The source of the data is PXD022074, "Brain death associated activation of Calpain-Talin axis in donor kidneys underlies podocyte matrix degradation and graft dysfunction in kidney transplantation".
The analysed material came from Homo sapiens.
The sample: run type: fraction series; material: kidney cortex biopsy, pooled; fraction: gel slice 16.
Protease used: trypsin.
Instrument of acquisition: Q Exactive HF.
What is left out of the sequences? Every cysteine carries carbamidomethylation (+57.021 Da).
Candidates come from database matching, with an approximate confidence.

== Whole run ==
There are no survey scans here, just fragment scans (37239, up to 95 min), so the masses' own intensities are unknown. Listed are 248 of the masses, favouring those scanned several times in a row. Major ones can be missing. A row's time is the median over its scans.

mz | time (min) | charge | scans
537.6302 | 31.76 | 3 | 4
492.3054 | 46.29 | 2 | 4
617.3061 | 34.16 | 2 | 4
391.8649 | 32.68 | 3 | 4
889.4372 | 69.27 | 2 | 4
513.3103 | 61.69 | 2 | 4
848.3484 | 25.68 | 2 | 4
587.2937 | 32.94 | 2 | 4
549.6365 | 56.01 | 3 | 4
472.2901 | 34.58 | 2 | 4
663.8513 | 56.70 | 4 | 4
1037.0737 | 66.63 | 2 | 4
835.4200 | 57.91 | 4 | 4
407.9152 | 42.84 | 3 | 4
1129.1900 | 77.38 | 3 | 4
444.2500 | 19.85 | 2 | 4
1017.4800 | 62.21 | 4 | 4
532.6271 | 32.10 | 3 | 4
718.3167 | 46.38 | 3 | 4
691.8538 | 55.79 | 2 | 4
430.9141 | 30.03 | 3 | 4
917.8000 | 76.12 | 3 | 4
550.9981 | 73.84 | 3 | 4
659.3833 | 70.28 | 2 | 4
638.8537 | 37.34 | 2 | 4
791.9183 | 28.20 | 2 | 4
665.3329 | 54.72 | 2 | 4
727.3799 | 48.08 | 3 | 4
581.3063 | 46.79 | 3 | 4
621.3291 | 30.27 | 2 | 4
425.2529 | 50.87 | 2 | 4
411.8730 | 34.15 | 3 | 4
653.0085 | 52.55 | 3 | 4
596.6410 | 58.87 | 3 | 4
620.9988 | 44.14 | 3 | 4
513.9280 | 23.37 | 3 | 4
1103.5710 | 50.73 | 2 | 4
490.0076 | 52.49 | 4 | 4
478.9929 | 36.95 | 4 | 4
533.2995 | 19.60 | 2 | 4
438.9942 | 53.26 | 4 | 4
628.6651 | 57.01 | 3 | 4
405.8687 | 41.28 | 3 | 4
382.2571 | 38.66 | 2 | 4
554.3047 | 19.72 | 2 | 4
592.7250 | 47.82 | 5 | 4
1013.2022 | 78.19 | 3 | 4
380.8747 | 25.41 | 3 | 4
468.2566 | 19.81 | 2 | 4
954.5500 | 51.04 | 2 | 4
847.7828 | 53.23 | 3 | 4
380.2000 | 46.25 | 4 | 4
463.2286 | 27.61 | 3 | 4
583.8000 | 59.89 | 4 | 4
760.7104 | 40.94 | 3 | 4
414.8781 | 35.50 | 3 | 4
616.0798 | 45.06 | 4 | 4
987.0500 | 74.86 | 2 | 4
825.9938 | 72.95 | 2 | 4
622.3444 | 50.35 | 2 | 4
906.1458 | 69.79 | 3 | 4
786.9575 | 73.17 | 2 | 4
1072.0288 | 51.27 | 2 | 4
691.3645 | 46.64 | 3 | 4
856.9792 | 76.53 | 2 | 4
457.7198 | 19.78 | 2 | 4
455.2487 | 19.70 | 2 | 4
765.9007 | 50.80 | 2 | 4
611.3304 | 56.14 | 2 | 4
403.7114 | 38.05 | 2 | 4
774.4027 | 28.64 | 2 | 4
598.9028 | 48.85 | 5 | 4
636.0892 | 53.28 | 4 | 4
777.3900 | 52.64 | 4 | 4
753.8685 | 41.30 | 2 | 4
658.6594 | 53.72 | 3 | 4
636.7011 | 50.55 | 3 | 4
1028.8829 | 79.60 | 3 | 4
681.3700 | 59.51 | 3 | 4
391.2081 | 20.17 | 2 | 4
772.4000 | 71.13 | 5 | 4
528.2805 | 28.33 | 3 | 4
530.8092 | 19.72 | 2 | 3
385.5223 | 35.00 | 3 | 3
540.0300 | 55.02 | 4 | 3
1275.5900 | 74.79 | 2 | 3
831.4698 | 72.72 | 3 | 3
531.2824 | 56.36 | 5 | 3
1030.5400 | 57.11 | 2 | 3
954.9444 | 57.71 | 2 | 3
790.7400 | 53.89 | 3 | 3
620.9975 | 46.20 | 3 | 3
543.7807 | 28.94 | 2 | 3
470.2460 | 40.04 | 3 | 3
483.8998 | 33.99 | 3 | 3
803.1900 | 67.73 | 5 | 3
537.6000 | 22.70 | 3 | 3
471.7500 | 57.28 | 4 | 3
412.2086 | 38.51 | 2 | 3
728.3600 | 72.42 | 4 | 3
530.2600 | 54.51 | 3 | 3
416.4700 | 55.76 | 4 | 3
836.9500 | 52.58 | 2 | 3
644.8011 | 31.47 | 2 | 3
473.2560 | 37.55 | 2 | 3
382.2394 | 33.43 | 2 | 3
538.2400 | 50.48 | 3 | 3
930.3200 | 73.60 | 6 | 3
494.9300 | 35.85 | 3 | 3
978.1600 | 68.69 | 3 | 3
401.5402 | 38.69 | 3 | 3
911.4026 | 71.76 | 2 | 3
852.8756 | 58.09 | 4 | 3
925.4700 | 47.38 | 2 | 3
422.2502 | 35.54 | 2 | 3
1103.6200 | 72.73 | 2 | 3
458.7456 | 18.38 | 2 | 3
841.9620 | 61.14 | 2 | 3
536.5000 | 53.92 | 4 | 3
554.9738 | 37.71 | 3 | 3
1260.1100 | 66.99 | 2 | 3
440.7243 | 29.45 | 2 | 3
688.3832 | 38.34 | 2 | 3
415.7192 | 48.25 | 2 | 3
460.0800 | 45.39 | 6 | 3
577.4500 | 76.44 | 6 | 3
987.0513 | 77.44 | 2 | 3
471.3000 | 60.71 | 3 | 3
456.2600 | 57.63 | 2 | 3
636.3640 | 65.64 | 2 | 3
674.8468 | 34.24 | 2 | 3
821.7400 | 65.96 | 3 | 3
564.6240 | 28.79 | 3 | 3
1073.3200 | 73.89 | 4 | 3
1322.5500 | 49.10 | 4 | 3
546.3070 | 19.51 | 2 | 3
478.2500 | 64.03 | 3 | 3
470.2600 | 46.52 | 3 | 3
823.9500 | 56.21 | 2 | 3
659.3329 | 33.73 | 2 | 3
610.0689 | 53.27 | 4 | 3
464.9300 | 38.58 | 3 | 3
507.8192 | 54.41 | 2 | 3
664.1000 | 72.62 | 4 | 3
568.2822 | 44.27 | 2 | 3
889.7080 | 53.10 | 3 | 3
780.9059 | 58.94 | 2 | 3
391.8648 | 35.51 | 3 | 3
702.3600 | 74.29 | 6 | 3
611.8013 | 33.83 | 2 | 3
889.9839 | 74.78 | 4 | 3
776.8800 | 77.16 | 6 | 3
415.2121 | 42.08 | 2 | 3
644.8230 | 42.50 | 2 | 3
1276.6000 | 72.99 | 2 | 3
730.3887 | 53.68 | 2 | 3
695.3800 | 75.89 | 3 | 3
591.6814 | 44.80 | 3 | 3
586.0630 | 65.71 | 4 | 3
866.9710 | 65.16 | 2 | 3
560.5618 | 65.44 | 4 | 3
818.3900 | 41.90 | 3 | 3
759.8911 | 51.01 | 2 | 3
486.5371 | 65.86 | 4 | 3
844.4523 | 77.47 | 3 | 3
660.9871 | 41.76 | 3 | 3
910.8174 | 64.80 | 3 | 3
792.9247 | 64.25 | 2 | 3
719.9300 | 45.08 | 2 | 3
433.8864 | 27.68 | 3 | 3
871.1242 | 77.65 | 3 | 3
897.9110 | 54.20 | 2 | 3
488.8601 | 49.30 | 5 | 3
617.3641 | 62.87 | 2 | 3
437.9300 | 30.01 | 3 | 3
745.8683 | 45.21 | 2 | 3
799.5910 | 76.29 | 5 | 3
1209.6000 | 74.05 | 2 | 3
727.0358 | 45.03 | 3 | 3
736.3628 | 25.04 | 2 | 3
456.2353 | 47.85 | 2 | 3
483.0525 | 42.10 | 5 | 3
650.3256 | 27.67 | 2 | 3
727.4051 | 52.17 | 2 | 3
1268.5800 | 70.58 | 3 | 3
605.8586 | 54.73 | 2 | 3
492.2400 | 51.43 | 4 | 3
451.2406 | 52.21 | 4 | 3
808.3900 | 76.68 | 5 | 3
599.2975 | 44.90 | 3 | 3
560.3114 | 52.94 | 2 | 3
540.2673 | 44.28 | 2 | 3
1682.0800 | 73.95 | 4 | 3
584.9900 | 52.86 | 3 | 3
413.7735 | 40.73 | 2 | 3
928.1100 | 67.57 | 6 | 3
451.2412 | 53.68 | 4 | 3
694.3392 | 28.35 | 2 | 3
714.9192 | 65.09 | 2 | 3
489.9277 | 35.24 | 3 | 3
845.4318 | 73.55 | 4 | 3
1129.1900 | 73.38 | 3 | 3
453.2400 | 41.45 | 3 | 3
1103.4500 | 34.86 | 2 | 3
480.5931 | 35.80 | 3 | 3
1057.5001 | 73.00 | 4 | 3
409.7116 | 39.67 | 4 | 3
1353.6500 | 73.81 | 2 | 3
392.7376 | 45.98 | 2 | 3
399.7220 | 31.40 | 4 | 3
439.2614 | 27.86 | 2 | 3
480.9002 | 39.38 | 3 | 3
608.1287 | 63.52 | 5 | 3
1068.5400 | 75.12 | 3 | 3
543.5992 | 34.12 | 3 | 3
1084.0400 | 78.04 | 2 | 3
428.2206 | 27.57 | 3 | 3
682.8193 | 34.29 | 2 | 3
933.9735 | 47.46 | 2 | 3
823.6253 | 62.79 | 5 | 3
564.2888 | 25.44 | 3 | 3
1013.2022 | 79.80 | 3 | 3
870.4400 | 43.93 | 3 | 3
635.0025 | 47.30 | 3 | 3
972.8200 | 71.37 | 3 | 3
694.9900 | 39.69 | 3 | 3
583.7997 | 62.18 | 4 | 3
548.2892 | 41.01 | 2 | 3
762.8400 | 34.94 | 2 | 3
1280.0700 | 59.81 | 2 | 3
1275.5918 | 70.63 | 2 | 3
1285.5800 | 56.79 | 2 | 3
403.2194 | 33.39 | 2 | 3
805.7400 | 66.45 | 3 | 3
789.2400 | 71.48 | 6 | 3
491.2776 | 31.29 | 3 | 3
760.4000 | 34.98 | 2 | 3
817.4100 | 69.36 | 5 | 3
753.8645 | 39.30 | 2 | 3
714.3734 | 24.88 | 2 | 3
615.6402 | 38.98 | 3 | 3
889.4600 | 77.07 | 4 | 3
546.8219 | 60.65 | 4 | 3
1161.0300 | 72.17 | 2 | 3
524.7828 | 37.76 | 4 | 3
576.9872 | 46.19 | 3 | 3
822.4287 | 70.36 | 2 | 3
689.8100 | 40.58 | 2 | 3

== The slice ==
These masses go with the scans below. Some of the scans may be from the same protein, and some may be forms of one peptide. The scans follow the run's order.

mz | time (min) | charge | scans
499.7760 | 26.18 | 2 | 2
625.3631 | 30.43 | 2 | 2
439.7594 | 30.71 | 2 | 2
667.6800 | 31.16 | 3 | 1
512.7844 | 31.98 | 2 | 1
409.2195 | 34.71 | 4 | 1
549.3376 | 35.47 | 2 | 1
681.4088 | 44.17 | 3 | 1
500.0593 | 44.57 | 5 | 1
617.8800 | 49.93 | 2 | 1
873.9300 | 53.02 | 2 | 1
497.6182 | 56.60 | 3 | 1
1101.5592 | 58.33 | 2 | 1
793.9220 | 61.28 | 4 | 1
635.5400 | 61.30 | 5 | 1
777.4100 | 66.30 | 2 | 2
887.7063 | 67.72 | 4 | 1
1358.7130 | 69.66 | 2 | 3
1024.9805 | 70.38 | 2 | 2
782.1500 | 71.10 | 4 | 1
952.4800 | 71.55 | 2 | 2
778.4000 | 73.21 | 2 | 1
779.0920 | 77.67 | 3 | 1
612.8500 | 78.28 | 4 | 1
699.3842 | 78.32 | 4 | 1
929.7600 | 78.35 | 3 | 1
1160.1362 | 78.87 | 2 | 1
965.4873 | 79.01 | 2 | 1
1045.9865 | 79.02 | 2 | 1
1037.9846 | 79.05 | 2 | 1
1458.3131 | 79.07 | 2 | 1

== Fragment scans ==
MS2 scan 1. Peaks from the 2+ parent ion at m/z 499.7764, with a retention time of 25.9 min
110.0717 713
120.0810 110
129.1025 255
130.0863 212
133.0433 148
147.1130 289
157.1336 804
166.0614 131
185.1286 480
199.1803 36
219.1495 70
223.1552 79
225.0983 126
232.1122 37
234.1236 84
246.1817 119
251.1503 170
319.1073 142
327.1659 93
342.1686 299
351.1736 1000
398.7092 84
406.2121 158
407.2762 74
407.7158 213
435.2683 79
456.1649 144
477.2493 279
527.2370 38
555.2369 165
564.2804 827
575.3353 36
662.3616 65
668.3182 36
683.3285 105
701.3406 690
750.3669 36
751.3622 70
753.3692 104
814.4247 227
Labelled peaks: 110.0717 (imm(H)); 129.1025 (y1-18); 130.0863 (y1-17); 133.0433 (imm(C(cam))); 147.1130 (y1); 157.1336 (a2); 185.1286 (b2); 223.1552 (int(IH-28)); 225.0983 (int(HS)); 246.1817 (y2); 251.1503 (int(IH)); 319.1073 (int(SAC)); 342.1686 (y6-18^2); 351.1736 (y6^2); 398.7092 (y7-18^2); 406.2121 (y3); 407.2762 (a4); 407.7158 (y7^2); 435.2683 (b4); 456.1649 (int(HSAC)); 477.2493 (y4); 564.2804 (y5); 575.3353 (b6-18); 683.3285 (y6-18); 701.3406 (y6); 753.3692 (b7); 814.4247 (y7)
Assignment: ALIHSACVK, 99%

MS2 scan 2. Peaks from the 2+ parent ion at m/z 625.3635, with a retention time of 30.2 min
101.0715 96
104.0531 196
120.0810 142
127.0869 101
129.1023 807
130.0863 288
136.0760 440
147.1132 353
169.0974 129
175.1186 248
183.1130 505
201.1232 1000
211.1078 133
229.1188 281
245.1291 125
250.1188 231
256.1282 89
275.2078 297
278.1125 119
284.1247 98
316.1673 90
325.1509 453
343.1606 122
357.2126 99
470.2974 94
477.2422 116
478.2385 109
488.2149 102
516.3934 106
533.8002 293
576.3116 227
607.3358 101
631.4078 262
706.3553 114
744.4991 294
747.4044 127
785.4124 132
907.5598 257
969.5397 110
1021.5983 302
Labelled peaks: 129.1023 (y1-18); 130.0863 (y1-17); 136.0760 (imm(Y)); 147.1132 (y1); 201.1232 (a2); 211.1078 (b2-18); 229.1188 (b2); 250.1188 (int(NY-28)); 275.2078 (y2); 278.1125 (int(NY)); 325.1509 (b3-18); 343.1606 (b3); 357.2126 (int(IDK)); 470.2974 (int(IDKI)); 488.2149 (b4-18); 516.3934 (y4); 631.4078 (y5); 744.4991 (y6); 907.5598 (y7); 1021.5983 (y8)
Assignment: EVNYIDKIKK, 99%

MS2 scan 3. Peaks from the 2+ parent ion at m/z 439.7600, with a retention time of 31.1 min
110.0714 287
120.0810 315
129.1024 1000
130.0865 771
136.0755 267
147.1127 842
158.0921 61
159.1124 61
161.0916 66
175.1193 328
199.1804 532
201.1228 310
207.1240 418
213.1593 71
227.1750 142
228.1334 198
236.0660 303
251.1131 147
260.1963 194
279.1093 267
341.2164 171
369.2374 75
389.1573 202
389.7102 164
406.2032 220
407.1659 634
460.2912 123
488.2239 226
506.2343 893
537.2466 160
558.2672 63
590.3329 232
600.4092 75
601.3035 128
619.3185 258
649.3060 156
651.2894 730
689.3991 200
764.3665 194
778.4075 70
Labelled peaks: 110.0714 (imm(H)); 129.1024 (y1-18); 130.0865 (y1-17); 147.1127 (y1); 199.1804 (int(LI-28)); 213.1593 (int(VL)); 227.1750 (int(LI)); 228.1334 (int(QV)); 251.1131 (a2); 260.1963 (y2); 279.1093 (b2); 341.2164 (int(QVL)); 369.2374 (y6^2); 389.1573 (b3-18); 407.1659 (b3); 488.2239 (b4-18); 506.2343 (b4); 600.4092 (y5); 601.3035 (b5-18); 619.3185 (b5)
Assignment: (+26)-DHQVLIK, 85%

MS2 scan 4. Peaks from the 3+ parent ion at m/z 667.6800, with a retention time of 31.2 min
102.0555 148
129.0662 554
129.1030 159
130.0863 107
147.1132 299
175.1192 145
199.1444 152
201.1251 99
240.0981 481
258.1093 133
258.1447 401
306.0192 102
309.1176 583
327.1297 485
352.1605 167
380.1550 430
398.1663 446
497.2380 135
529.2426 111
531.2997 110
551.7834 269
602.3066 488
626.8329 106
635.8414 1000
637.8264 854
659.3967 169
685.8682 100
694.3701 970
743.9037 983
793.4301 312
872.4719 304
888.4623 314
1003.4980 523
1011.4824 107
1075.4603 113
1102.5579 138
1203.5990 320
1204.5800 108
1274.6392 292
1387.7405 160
Labelled peaks: 102.0555 (a1); 175.1192 (y1); 199.1444 (int(VV)); 201.1251 (int(TV)); 240.0981 (b2-18); 258.1093 (b2); 258.1447 (int(SAV)); 327.1297 (b3-18); 398.1663 (b4-18); 497.2380 (b5-18); 531.2997 (y4); 551.7834 (y9^2); 602.3066 (y10^2); 637.8264 (y11^2); 659.3967 (y5); 694.3701 (y12^2); 743.9037 (y13^2); 793.4301 (y14^2); 872.4719 (y16^2); 888.4623 (y7); 1003.4980 (y8); 1102.5579 (y9); 1203.5990 (y10); 1274.6392 (y11); 1387.7405 (y12)
Assignment: EQSAVVLATVDNDKKNNR, 90%

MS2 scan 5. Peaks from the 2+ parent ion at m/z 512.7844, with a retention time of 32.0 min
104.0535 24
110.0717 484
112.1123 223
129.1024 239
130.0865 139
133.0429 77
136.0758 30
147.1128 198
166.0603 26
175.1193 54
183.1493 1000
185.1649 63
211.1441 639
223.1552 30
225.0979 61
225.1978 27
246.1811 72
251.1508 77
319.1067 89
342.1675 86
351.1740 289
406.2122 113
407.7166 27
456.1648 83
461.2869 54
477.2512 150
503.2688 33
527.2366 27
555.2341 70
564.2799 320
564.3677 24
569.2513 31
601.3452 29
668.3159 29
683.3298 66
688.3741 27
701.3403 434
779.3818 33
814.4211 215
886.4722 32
Relative to scan 1, the neutral mass is about 26.02 Da heavier. The peaks in common include that scan's y2, y3, y4, y5, y6, y6^2, y7 and y7^2. Shifted by that mass: that scan's b2 to 211.1441, b4 to 461.2869, b7 to 779.3818.
Labelled peaks: 110.0717 (imm(H)); 129.1024 (y1-18); 130.0865 (y1-17); 133.0429 (imm(C(cam))); 147.1128 (y1); 183.1493 (a2); 211.1441 (b2); 223.1552 (int(IH-28)); 225.0979 (int(HS)); 246.1811 (y2); 251.1508 (int(IH)); 319.1067 (int(SAC)); 342.1675 (y6-18^2); 351.1740 (y6^2); 406.2122 (y3); 407.7166 (y7^2); 456.1648 (int(HSAC)); 461.2869 (b4); 477.2512 (y4); 564.2799 (y5); 601.3452 (b6-18); 683.3298 (y6-18); 701.3403 (y6); 779.3818 (b7); 814.4211 (y7)
Assignment: (+26)-ALIHSACVK, 85%

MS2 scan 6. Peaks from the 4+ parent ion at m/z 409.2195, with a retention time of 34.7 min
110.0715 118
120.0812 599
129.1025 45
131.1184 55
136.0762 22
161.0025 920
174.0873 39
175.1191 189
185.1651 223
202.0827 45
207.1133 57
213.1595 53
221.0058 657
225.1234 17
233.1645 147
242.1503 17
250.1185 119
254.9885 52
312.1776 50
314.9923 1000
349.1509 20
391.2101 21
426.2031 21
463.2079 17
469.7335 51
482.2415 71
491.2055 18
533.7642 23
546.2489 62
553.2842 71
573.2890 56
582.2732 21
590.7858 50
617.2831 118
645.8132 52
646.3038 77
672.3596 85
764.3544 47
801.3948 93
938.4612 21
Labelled peaks: 110.0715 (imm(H)); 120.0812 (imm(F)); 175.1191 (y1); 185.1651 (a2); 213.1595 (b2); 312.1776 (y2); 469.7335 (y7^2); 533.7642 (y9^2); 573.2890 (y4); 582.2732 (y10-17^2); 590.7858 (y10^2); 645.8132 (y11-18^2); 646.3038 (y11-17^2); 672.3596 (y5); 801.3948 (y6); 938.4612 (y7)
Assignment: IVLQNGAHEVFNHR, 99%

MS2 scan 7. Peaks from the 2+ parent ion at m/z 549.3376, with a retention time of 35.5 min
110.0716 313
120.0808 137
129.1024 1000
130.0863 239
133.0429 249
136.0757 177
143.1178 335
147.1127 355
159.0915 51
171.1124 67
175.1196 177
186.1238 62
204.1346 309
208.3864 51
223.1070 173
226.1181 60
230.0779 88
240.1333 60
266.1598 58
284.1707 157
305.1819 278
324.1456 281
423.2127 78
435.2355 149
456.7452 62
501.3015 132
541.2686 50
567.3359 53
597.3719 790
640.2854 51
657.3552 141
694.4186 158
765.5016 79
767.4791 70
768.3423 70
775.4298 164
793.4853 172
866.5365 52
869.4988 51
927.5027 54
Labelled peaks: 129.1024 (y1-18); 130.0863 (y1-17); 147.1127 (y1); 186.1238 (y2-18); 204.1346 (y2); 305.1819 (y3); 501.3015 (y5); 597.3719 (b5); 694.4186 (b6); 765.5016 (a7); 793.4853 (b7)
Assignment: VIRLDPVTGK, 99%

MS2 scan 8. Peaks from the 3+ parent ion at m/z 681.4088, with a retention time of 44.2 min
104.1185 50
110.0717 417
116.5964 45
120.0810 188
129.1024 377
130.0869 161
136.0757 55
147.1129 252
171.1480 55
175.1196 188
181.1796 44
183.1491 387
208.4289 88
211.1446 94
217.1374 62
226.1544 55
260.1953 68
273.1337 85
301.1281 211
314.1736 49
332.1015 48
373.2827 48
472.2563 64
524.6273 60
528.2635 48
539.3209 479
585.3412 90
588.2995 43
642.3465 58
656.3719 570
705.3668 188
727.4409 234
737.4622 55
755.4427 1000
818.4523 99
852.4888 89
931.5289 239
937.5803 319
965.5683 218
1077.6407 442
Labelled peaks: 110.0717 (imm(H)); 129.1024 (y1-18); 130.0869 (y1-17); 147.1129 (y1); 183.1491 (int(PI-28)); 211.1446 (int(PI)); 226.1544 (int(PK)); 260.1953 (y2); 373.2827 (y3); 472.2563 (b4); 539.3209 (y9^2); 585.3412 (b5); 656.3719 (b6); 705.3668 (int(PKDHQV)); 727.4409 (a7); 737.4622 (y6); 755.4427 (b7); 852.4888 (b8); 937.5803 (a9); 965.5683 (b9); 1077.6407 (y9)
Assignment: LRSDIAVPIPKDHQVLIK, 99%

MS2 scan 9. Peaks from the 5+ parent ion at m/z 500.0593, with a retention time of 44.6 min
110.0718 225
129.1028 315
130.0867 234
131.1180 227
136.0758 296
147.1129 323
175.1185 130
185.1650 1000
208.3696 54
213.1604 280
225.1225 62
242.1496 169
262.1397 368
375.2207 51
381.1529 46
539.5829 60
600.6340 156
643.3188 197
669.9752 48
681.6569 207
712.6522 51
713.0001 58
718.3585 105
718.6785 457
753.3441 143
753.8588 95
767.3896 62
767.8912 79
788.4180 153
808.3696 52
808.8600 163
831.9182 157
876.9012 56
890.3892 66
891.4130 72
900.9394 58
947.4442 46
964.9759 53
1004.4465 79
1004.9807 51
Labelled peaks: 110.0718 (imm(H)); 129.1028 (y1-18); 130.0867 (y1-17); 136.0758 (imm(Y)); 147.1129 (y1); 185.1650 (a2); 213.1604 (b2); 242.1496 (int(LQ)); 262.1397 (y2); 375.2207 (y3); 681.6569 (y17^3); 718.3585 (y11^2); 767.8912 (y12^2); 900.9394 (y14^2); 964.9759 (y16^2)
Assignment: IVLQNGAHEVFNHREVN(deam)YIDK, 40%; or IVLQNGAHEVFN(deam)HREVNYIDK, 35%; or IVLQN(deam)GAHEVFNHREVNYIDK, 5%
Too few site-determining ions to place the modification firmly.

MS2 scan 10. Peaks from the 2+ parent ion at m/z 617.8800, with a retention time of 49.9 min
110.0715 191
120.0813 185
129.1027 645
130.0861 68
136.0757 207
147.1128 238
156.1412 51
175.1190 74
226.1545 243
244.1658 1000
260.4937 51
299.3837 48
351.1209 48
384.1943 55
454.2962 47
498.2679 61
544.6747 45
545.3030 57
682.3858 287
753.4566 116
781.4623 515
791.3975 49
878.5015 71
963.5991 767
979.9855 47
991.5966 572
Labelled peaks: 129.1027 (y1-18); 130.0861 (y1-17); 147.1128 (y1); 226.1545 (y2-18); 244.1658 (y2); 454.2962 (y4); 498.2679 (b4); 682.3858 (b6); 753.4566 (a7); 781.4623 (b7); 878.5015 (b8); 963.5991 (a9); 991.5966 (b9)
Assignment: (+26)-LRSDIAVPIPK, 70%

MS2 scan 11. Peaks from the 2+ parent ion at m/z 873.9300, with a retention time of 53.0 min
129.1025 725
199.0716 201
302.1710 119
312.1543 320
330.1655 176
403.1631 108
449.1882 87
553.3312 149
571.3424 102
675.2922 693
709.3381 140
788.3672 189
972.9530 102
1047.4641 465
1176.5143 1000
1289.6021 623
Labelled peaks: 199.0716 (b2-18); 302.1710 (a3); 312.1543 (b3-18); 330.1655 (b3); 403.1631 (int(IEC)); 449.1882 (y3); 553.3312 (b5-18); 571.3424 (b5); 675.2922 (y5); 709.3381 (y11^2); 788.3672 (y6); 1047.4641 (y8); 1176.5143 (y9); 1289.6021 (y10)
Assignment: (ac)-SSIKIECVLPENCR, 99%

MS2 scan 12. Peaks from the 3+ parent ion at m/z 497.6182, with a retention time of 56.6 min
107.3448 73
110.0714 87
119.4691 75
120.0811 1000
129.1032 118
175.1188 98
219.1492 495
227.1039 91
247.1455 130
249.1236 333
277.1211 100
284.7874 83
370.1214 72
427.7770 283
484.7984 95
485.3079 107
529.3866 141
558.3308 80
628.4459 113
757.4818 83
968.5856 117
Labelled peaks: 120.0811 (imm(F)); 175.1188 (y1); 219.1492 (a2); 227.1039 (int(PE)); 247.1455 (b2); 427.7770 (y7^2); 484.7984 (y9^2); 529.3866 (y4); 558.3308 (y10^2); 628.4459 (y5); 757.4818 (y6); 968.5856 (y9)
Assignment: VFEFGGPEVLKLR, 99%

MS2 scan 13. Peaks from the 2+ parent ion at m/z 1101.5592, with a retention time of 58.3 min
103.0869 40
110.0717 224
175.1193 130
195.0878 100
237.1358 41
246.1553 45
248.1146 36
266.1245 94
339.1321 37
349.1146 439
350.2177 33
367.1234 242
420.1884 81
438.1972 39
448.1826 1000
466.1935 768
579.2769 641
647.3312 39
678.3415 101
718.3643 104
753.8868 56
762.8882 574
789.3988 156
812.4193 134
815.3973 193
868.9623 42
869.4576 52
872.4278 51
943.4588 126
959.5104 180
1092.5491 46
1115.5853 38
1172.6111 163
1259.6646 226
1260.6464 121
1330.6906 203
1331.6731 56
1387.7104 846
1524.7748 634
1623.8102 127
Labelled peaks: 110.0717 (imm(H)); 175.1193 (y1); 195.0878 (int(HG)); 237.1358 (int(VH)); 246.1553 (y2); 266.1245 (int(HGA)); 349.1146 (b4-18); 350.2177 (int(LVH)); 367.1234 (b4); 438.1972 (a5); 448.1826 (b5-18); 466.1935 (b5); 579.2769 (b6); 647.3312 (y5); 678.3415 (b7); 718.3643 (y6); 753.8868 (y16-18^2); 762.8882 (y16^2); 789.3988 (y7); 812.4193 (y17^2); 815.3973 (b8); 868.9623 (y18^2); 869.4576 (y18^2 M+1); 872.4278 (b9); 943.4588 (b10); 959.5104 (y9); 1092.5491 (precursor-18^2); 1115.5853 (y11); 1172.6111 (y12); 1259.6646 (y13); 1330.6906 (y14); 1387.7104 (y15); 1524.7748 (y16); 1623.8102 (y17)
Assignment: AGESVLVHGASGGVGLAACQIAR and a sodium ion in place of a proton (+21.982 Da), position not fixed by the fragments, 90%

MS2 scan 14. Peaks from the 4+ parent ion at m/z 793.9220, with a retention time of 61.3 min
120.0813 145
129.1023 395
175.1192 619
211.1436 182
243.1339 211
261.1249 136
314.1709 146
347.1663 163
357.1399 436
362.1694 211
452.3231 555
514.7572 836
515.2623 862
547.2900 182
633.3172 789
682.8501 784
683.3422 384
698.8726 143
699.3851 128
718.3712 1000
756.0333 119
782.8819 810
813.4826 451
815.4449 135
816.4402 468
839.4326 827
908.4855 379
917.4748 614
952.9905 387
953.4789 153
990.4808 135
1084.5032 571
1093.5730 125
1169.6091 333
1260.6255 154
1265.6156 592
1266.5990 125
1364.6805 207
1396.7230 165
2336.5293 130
Labelled peaks: 120.0813 (imm(F)); 175.1192 (y1); 211.1436 (int(PL)); 243.1339 (int(IE)); 261.1249 (int(PY)); 314.1709 (int(IEA)); 347.1663 (y3); 357.1399 (int(PGSD)); 362.1694 (int(PYT)); 452.3231 (b4); 547.2900 (y10^2); 633.3172 (y12^2); 682.8501 (y13^2); 698.8726 (b14^2); 718.3712 (y14^2); 782.8819 (y15^2); 813.4826 (b7); 839.4326 (y16^2); 908.4855 (y8); 917.4748 (y18^2); 952.9905 (y19^2); 1093.5730 (y10); 1169.6091 (b11); 1265.6156 (y12); 1364.6805 (y13); 1396.7230 (b14)
Assignment: KPLLPYTPGSDVAGVIEAVGDNASAFKKGDR, 99%

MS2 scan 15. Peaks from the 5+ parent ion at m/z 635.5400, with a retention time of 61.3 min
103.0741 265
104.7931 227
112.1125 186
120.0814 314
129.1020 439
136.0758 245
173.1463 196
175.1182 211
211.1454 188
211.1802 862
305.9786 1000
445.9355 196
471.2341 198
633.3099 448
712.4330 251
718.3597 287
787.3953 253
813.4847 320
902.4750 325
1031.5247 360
Labelled peaks: 120.0814 (imm(F)); 136.0758 (imm(Y)); 175.1182 (y1); 633.3099 (y12^2); 712.4330 (b6); 718.3597 (y14^2); 787.3953 (y24^3); 813.4847 (b7)
Assignment: KPLLPYTPGSDVAGVIEAVGDNASAFKKGDR with an M+1 precursor, 60%

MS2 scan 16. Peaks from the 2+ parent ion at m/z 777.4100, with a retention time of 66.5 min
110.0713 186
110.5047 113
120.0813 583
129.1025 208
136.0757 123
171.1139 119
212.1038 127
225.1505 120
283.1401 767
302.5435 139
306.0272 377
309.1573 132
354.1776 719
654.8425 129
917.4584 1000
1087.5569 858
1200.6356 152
Labelled peaks: 120.0813 (imm(F)); 136.0757 (imm(Y)); 171.1139 (int(IG)); 212.1038 (b2); 283.1401 (b3); 354.1776 (b4); 917.4584 (y7); 1087.5569 (y9); 1200.6356 (y10)
Assignment: (+26)-QGAAIGIPYFTAYR, 40%

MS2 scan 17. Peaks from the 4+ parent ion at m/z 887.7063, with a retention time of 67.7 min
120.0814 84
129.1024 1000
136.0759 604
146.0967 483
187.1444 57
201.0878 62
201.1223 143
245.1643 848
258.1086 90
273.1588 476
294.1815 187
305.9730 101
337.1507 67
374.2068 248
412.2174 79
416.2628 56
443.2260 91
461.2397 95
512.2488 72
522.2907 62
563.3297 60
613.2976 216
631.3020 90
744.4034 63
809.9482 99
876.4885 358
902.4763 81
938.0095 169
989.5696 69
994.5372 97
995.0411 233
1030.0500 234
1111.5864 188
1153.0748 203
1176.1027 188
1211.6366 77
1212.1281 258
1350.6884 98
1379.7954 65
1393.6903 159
Labelled peaks: 120.0814 (imm(F)); 129.1024 (y1-18); 136.0759 (imm(Y)); 201.0878 (int(AE)); 201.1223 (int(IS)); 245.1643 (a2); 258.1086 (int(AAD)); 273.1588 (b2); 294.1815 (y2); 374.2068 (b3); 443.2260 (b4-18); 461.2397 (b4); 522.2907 (y4); 631.3020 (b6-18); 744.4034 (b7-18); 876.4885 (y7); 902.4763 (y15^2); 938.0095 (y16^2); 989.5696 (y8); 994.5372 (y17^2); 1030.0500 (y18^2); 1111.5864 (y19^2); 1176.1027 (y20^2); 1211.6366 (y21^2); 1379.7954 (y11); 1393.6903 (y25^2)
Assignment: (+26)-VFTSSTISGGYAEYALAADHTVYKLPEKLDFK, 85%

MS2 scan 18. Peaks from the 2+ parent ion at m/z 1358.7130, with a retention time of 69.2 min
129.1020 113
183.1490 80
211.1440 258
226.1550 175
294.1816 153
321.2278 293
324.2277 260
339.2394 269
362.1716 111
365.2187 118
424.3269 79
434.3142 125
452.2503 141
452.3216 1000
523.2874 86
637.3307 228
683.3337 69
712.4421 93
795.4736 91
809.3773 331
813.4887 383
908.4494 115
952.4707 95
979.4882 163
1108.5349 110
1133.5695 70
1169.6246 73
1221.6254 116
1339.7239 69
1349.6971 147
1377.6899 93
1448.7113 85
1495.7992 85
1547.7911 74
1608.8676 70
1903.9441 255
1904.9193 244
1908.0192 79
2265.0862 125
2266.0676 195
Compared with scan 14, the neutral mass is about 456.25 Da lighter. Shared peaks include scan 14's b4, b7 and b11. Moved by the same mass: scan 14's y10 to 637.3307 (y6 here), y12 to 809.3773 (y8 here), y13 to 908.4494 (y9 here).
Labelled peaks: 129.1020 (y1-18); 183.1490 (int(PL-28)); 211.1440 (int(PL)); 226.1550 (b2); 294.1816 (y2); 321.2278 (b3-18); 324.2277 (int(PLL)); 339.2394 (b3); 362.1716 (int(PYT)); 365.2187 (y3); 424.3269 (a4); 434.3142 (b4-18); 452.2503 (y4); 452.3216 (b4); 523.2874 (y5); 637.3307 (y6); 712.4421 (b6); 795.4736 (b7-18); 809.3773 (y8); 813.4887 (b7); 908.4494 (y9); 952.4707 (y20^2); 979.4882 (y10); 1108.5349 (y11); 1169.6246 (b11); 1221.6254 (y12); 1339.7239 (b13); 1349.6971 (precursor-18^2); 1377.6899 (y14); 1448.7113 (y15); 1495.7992 (b15); 1547.7911 (y16); 1903.9441 (y20); 1908.0192 (b19); 2265.0862 (y23)
Assignment: KPLLPYTPGSDVAGVIEAVGDNASAFK, 99%

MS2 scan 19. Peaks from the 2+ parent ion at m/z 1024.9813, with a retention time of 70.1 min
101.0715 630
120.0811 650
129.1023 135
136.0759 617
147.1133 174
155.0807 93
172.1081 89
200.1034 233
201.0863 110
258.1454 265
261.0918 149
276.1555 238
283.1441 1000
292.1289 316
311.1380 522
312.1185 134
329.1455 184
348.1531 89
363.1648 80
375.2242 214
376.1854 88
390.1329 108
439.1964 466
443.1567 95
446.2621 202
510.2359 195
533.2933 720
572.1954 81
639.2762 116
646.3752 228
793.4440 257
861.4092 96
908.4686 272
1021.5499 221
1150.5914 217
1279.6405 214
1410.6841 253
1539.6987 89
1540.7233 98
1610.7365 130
Labelled peaks: 101.0715 (imm(Q)); 120.0811 (imm(F)); 129.1023 (y1-18); 136.0759 (imm(Y)); 147.1133 (y1); 172.1081 (int(QA-28)); 200.1034 (int(QA)); 201.0863 (int(AE)); 258.1454 (y2-18); 261.0918 (int(EM)); 276.1555 (y2); 283.1441 (a2); 292.1289 (int(YQ)); 311.1380 (b2); 329.1455 (int(QAE)); 363.1648 (int(YQA)); 375.2242 (y3); 376.1854 (int(LDF)); 390.1329 (int(EME)); 439.1964 (b3); 446.2621 (y4); 510.2359 (b4); 533.2933 (y5); 639.2762 (b5); 646.3752 (y6); 793.4440 (y7); 861.4092 (y15-17^2); 908.4686 (y8); 1021.5499 (y9); 1150.5914 (y10); 1279.6405 (y11); 1410.6841 (y12); 1539.6987 (y13); 1610.7365 (y14)
Assignment: FYQAEMEELDFISAVEK, 99%

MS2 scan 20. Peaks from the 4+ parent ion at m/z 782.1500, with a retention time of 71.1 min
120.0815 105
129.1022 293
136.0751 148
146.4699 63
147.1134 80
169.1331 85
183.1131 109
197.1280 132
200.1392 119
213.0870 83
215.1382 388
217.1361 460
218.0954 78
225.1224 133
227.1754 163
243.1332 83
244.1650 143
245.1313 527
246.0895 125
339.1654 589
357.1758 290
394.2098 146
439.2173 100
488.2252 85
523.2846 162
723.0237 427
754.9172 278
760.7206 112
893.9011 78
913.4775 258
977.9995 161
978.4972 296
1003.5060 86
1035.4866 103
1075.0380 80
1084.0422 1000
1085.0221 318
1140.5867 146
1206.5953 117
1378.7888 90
Labelled peaks: 129.1022 (y1-18); 136.0751 (imm(Y)); 147.1134 (y1); 213.0870 (int(PD)); 215.1382 (a2); 217.1361 (int(MI-28)); 218.0954 (int(NM-28)); 225.1224 (b2-18); 227.1754 (int(II)); 243.1332 (b2); 245.1313 (int(MI)); 246.0895 (int(NM)); 339.1654 (b3-18); 357.1758 (b3); 439.2173 (y3); 723.0237 (y18^3); 754.9172 (y12^2); 760.7206 (y19^3); 913.4775 (y15^2); 977.9995 (y16^2); 978.4972 (y16^2 M+1); 1075.0380 (y18-18^2); 1084.0422 (y18^2); 1140.5867 (y19^2)
Assignment: ELNMIIMLPDETTDLRTVEKELTYEK with an M+1 precursor, 90%

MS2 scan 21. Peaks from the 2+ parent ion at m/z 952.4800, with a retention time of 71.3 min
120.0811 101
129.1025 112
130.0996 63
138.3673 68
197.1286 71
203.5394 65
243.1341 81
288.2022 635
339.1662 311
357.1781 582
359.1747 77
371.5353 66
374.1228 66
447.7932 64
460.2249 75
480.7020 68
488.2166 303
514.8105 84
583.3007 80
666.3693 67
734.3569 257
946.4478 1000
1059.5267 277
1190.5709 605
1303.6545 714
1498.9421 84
Labelled peaks: 243.1341 (b2); 288.2022 (y2); 339.1662 (b3-18); 357.1781 (b3); 359.1747 (int(LNM)); 460.2249 (a4); 488.2166 (b4); 946.4478 (y8); 1059.5267 (y9); 1190.5709 (y10); 1303.6545 (y11)
Assignment: ELNMIIMLPDETTDLR, 99%

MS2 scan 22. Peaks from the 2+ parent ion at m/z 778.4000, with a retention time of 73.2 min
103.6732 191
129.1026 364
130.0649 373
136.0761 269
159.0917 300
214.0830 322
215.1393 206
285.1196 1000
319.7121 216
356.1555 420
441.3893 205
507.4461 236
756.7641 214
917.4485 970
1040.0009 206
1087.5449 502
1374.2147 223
Labelled peaks: 136.0761 (imm(Y)); 214.0830 (b2); 285.1196 (b3); 356.1555 (b4); 917.4485 (y7); 1087.5449 (y9)
Assignment: (fo)-QGAAIGIPYFTAYR, 40%

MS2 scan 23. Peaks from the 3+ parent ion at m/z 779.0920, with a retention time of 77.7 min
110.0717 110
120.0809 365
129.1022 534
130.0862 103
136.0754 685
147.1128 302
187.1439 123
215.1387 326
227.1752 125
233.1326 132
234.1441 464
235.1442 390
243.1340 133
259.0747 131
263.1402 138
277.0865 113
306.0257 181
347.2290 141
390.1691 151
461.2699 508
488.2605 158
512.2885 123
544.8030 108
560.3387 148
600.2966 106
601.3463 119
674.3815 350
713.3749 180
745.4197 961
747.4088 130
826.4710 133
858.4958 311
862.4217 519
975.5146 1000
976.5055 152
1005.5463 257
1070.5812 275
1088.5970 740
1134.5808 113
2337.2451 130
Labelled peaks: 129.1022 (y1-18); 130.0862 (y1-17); 136.0754 (imm(Y)); 147.1128 (y1); 215.1387 (int(IE-28)); 227.1752 (int(II)); 234.1441 (y2); 235.1442 (a2); 243.1340 (int(IE)); 259.0747 (int(EM(ox)-18)); 263.1402 (b2); 277.0865 (int(EM(ox))); 347.2290 (y3); 390.1691 (int(IEM(ox))); 461.2699 (y4); 488.2605 (b9^2); 544.8030 (b10^2); 560.3387 (y5); 601.3463 (b11^2); 674.3815 (y6); 745.4197 (y7); 747.4088 (b7); 858.4958 (y8); 862.4217 (b8); 975.5146 (b9); 1005.5463 (y9); 1070.5812 (b10-18); 1088.5970 (b10); 1134.5808 (y10)
Assignment: YVGEKGIDIIIEM(ox)LANVNLSK, 99%

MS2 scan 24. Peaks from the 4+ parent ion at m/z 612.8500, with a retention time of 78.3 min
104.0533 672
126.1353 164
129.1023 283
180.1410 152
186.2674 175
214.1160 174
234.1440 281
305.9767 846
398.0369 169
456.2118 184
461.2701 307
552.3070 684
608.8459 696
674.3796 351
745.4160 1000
Labelled peaks: 104.0533 (imm(M)); 129.1023 (y1-18); 214.1160 (int(NV)); 234.1440 (y2); 461.2701 (y4); 552.3070 (b10^2); 608.8459 (b11^2); 674.3796 (y6); 745.4160 (y7)
Assignment: KYVGEKGIDIIIEMLANVNLSK with an M+1 precursor, 90%

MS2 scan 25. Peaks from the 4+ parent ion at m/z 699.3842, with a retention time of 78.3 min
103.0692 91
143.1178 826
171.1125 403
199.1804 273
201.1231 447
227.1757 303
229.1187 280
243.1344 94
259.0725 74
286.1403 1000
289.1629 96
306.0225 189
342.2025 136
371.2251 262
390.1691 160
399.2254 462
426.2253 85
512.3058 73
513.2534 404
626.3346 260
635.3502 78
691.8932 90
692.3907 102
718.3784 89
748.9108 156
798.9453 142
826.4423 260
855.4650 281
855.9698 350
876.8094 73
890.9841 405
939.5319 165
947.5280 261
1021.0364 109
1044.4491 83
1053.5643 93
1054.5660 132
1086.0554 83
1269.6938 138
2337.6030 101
Labelled peaks: 143.1178 (a2); 171.1125 (b2); 199.1804 (int(II-28)); 201.1231 (int(LS)); 227.1757 (int(II)); 229.1187 (int(ID)); 243.1344 (int(IE)); 286.1403 (b3); 289.1629 (y3); 342.2025 (int(IDI)); 390.1691 (int(IEM(ox))); 399.2254 (b4); 426.2253 (y4); 512.3058 (b5); 513.2534 (y5); 626.3346 (y6); 635.3502 (y12^2); 691.8932 (y13^2); 692.3907 (y13^2 M+1); 748.9108 (y14^2); 826.4423 (y8); 855.4650 (y16^2); 855.9698 (y16^2 M+1); 890.9841 (y17^2); 939.5319 (y9); 947.5280 (y18^2); 1021.0364 (y19^2); 1054.5660 (y10); 1269.6938 (y12)
Assignment: GIDIIIEM(ox)LANVNLSKDLSLLSHGGR, 99%

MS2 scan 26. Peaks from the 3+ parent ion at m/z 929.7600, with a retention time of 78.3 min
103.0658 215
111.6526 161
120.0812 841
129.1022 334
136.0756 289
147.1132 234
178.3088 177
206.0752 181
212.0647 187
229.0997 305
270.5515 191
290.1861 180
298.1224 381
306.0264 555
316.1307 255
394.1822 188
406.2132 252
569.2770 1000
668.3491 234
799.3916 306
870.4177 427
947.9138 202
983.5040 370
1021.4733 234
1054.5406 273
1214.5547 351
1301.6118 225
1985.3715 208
Labelled peaks: 120.0812 (imm(F)); 129.1022 (y1-18); 136.0756 (imm(Y)); 147.1132 (y1); 212.0647 (b2-18); 229.0997 (int(PM)); 298.1224 (int(SPM-18)); 316.1307 (int(SPM)); 394.1822 (int(MVY)); 406.2132 (y4); 569.2770 (y5); 668.3491 (y6); 799.3916 (y7); 870.4177 (y8); 983.5040 (y9); 1021.4733 (b9-18); 1054.5406 (y10); 1214.5547 (y11); 1301.6118 (y12)
Assignment: DNSKNVFFSPMSMSCALAMVYMGAK with an M+1 precursor, 90%

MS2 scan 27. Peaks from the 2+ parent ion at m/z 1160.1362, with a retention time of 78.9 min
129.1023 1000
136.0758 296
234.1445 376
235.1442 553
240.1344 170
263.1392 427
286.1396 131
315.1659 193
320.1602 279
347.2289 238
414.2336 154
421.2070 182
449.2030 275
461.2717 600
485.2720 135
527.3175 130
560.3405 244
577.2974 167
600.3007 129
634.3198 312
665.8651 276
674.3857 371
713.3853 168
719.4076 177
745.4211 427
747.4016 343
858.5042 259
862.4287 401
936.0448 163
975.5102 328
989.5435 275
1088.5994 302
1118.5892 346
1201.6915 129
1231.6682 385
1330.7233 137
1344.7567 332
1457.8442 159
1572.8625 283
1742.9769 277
Compared with scan 23, the neutral mass is about 16.00 Da lighter. Recurring here: scan 23's b10, y2, y3, y4, y5, y6, y7 and y8. Shifted by that mass: that scan's y9 to 989.5435, y10 to 1118.5892.
Labelled peaks: 129.1023 (y1-18); 136.0758 (imm(Y)); 234.1445 (y2); 235.1442 (a2); 263.1392 (b2); 286.1396 (int(VGE)); 315.1659 (int(GEK)); 320.1602 (b3); 347.2289 (y3); 414.2336 (int(VGEK)); 421.2070 (a4); 449.2030 (b4); 461.2717 (y4); 560.3405 (y5); 577.2974 (b5); 634.3198 (b6); 665.8651 (b12^2); 674.3857 (y6); 719.4076 (a7); 745.4211 (y7); 747.4016 (b7); 858.5042 (y8); 862.4287 (b8); 936.0448 (y17^2); 975.5102 (b9); 989.5435 (y9); 1088.5994 (b10); 1118.5892 (y10); 1201.6915 (b11); 1231.6682 (y11); 1330.7233 (b12); 1344.7567 (y12); 1457.8442 (y13); 1572.8625 (y14); 1742.9769 (y16)
Assignment: YVGEKGIDIIIEMLANVNLSK, 99%

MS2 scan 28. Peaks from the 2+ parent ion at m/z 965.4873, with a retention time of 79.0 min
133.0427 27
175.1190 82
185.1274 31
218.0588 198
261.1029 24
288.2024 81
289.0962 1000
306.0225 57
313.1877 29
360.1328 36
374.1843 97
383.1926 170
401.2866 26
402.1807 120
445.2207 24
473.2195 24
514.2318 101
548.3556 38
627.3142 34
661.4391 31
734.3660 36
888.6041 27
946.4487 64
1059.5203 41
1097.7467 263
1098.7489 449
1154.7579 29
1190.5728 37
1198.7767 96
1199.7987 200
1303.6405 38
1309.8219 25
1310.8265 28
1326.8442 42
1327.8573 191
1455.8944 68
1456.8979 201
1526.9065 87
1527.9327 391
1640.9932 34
Labelled peaks: 175.1190 (y1); 288.2024 (y2); 383.1926 (b3); 514.2318 (b4); 627.3142 (b5); 734.3660 (y6); 946.4487 (y8); 1059.5203 (y9); 1190.5728 (y10); 1303.6405 (y11)
Assignment: (+26)-ELNMIIMLPDETTDLR, 40%

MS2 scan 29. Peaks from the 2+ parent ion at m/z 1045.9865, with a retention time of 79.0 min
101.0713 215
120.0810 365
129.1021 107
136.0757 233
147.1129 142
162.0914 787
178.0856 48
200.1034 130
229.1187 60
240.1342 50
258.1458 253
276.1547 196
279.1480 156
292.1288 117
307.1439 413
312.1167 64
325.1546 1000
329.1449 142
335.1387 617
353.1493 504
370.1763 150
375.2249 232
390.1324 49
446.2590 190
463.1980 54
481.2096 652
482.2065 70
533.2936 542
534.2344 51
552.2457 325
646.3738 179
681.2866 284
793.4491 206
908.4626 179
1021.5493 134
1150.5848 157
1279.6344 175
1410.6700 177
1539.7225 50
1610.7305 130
Relative to scan 19, this peptide measures about 42.01 Da heavier. The peaks in common include scan 19's y7, y8, y9, y10, y11, y12, y13 and y14. Moved by the same mass: that scan's b2 to 353.1493, b3 to 481.2096, b4 to 552.2457, b5 to 681.2866.
Labelled peaks: 101.0713 (imm(Q)); 120.0810 (imm(F)); 129.1021 (y1-18); 136.0757 (imm(Y)); 147.1129 (y1); 162.0914 (a1); 200.1034 (int(QA)); 229.1187 (int(LD)); 258.1458 (y2-18); 276.1547 (y2); 292.1288 (int(YQ)); 325.1546 (a2); 329.1449 (int(QAE)); 335.1387 (b2-18); 353.1493 (b2); 375.2249 (y3); 390.1324 (int(EME)); 446.2590 (y4); 463.1980 (b3-18); 481.2096 (b3); 533.2936 (y5); 534.2344 (b4-18); 552.2457 (b4); 646.3738 (y6); 681.2866 (b5); 793.4491 (y7); 908.4626 (y8); 1021.5493 (y9); 1150.5848 (y10); 1279.6344 (y11); 1410.6700 (y12); 1539.7225 (y13); 1610.7305 (y14)
Assignment: (ac)-FYQAEMEELDFISAVEK, 75%

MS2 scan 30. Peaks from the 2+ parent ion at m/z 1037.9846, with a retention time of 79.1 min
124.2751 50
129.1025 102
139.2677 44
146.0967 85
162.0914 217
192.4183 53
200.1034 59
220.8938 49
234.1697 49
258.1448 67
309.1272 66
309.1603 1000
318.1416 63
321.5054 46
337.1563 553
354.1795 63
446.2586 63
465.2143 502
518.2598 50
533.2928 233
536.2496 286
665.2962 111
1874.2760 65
Labelled peaks: 129.1025 (y1-18); 146.0967 (a1); 200.1034 (int(QA)); 258.1448 (y2-18); 309.1603 (a2); 337.1563 (b2); 446.2586 (y4); 465.2143 (b3); 533.2928 (y5); 536.2496 (b4); 665.2962 (b5)
Assignment: (+26)-FYQAEMEELDFISAVEK, 40%

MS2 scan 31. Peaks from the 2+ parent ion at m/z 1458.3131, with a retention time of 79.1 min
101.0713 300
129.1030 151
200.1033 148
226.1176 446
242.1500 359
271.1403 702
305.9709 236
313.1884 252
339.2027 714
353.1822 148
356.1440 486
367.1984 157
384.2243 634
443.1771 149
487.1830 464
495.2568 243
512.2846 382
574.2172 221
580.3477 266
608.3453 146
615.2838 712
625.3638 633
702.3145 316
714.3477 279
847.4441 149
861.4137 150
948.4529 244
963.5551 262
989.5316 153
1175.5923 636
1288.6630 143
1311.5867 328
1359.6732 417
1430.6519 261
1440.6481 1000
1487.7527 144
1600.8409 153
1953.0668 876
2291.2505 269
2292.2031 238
Labelled peaks: 101.0713 (imm(Q)); 200.1033 (int(AQ)); 226.1176 (int(PQ)); 242.1500 (int(QL)); 271.1403 (b3); 313.1884 (int(AQL)); 339.2027 (int(QLP)); 367.1984 (b4-17); 384.2243 (b4); 495.2568 (b5-17); 512.2846 (b5); 608.3453 (b6-17); 625.3638 (b6); 847.4441 (y7); 963.5551 (b9); 989.5316 (y9); 1175.5923 (y11); 1288.6630 (y12); 1487.7527 (y14); 1600.8409 (y15); 1953.0668 (y19); 2291.2505 (y22)
Assignment: AAQLQLPQLPLAALQALGEAASCQLLAR, 90%

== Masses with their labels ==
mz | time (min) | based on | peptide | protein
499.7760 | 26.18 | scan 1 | ALIHSACVK | CRYZ
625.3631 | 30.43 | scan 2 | EVNYIDKIKK | CRYZ
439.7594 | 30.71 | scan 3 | (+26)-DHQVLIK | CRYZ
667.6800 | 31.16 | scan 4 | EQSAVVLATVDNDKKNNR | RGN
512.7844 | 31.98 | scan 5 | (+26)-ALIHSACVK | CRYZ
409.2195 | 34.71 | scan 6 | IVLQNGAHEVFNHR | CRYZ
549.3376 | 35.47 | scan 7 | VIRLDPVTGK | RGN
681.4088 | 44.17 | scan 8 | LRSDIAVPIPKDHQVLIK | CRYZ
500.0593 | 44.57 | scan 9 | IVLQNGAHEVFNHREVN(deam)YIDK (only a guess) | CRYZ, if the peptide is right
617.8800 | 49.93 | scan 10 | (+26)-LRSDIAVPIPK (uncertain) | CRYZ, if the peptide is right
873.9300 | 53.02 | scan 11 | (ac)-SSIKIECVLPENCR | RGN
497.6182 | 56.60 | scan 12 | VFEFGGPEVLKLR | CRYZ
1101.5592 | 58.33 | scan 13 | AGESVLVHGASGGVGLAACQIAR + a sodium ion in place of a proton (+21.982 Da) (site open) | CRYZ
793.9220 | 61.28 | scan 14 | KPLLPYTPGSDVAGVIEAVGDNASAFKKGDR | CRYZ
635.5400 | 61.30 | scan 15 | KPLLPYTPGSDVAGVIEAVGDNASAFKKGDR with an M+1 precursor (uncertain) | CRYZ, if the peptide is right
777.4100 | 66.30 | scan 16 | (+26)-QGAAIGIPYFTAYR (only a guess) | CRYZ, if the peptide is right
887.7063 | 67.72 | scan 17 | (+26)-VFTSSTISGGYAEYALAADHTVYKLPEKLDFK | CRYZ
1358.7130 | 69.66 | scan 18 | KPLLPYTPGSDVAGVIEAVGDNASAFK | CRYZ
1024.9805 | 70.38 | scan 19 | FYQAEMEELDFISAVEK | SERPINB6
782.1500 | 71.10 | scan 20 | ELNMIIMLPDETTDLRTVEKELTYEK with an M+1 precursor | SERPINB6
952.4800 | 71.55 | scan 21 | ELNMIIMLPDETTDLR | SERPINB6
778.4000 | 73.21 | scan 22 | (fo)-QGAAIGIPYFTAYR (only a guess) | CRYZ, if the peptide is right
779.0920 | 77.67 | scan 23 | YVGEKGIDIIIEM(ox)LANVNLSK | CRYZ
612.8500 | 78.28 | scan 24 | KYVGEKGIDIIIEMLANVNLSK with an M+1 precursor | CRYZ
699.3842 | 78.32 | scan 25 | GIDIIIEM(ox)LANVNLSKDLSLLSHGGR | CRYZ
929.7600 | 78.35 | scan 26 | DNSKNVFFSPMSMSCALAMVYMGAK with an M+1 precursor | SERPINB6
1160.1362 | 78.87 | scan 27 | YVGEKGIDIIIEMLANVNLSK | CRYZ
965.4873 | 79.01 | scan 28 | (+26)-ELNMIIMLPDETTDLR (only a guess) | SERPINB6, if the peptide is right
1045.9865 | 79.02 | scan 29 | (ac)-FYQAEMEELDFISAVEK (uncertain) | SERPINB6, if the peptide is right
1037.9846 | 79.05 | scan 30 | (+26)-FYQAEMEELDFISAVEK (only a guess) | SERPINB6, if the peptide is right
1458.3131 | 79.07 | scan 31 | AAQLQLPQLPLAALQALGEAASCQLLAR | F8A1

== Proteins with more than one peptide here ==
- Scans 1, 2, 3, 5, 6, 8, 12, 13, 14, 17, 18, 23, 24, 25 and 27: 13 peptides of Quinone oxidoreductase (CRYZ, Q08257). These scans cover residues 13-41, 62-124, 139-170 and 188-242 of its 329 residues. Scans 9, 10, 15, 16 and 22 may belong here too.
- Scans 4, 7 and 11: 3 peptides of Regucalcin (RGN, Q15493). These scans cover residues 2-15, 84-101 and 224-233 of its 299 residues.
- Scans 19, 20, 21 and 26: 4 peptides of Serpin B6 (SERPINB6, P35237). These scans cover residues 22-46, 113-129 and 227-252 of its 376 residues. Scans 28, 29 and 30 may belong here too.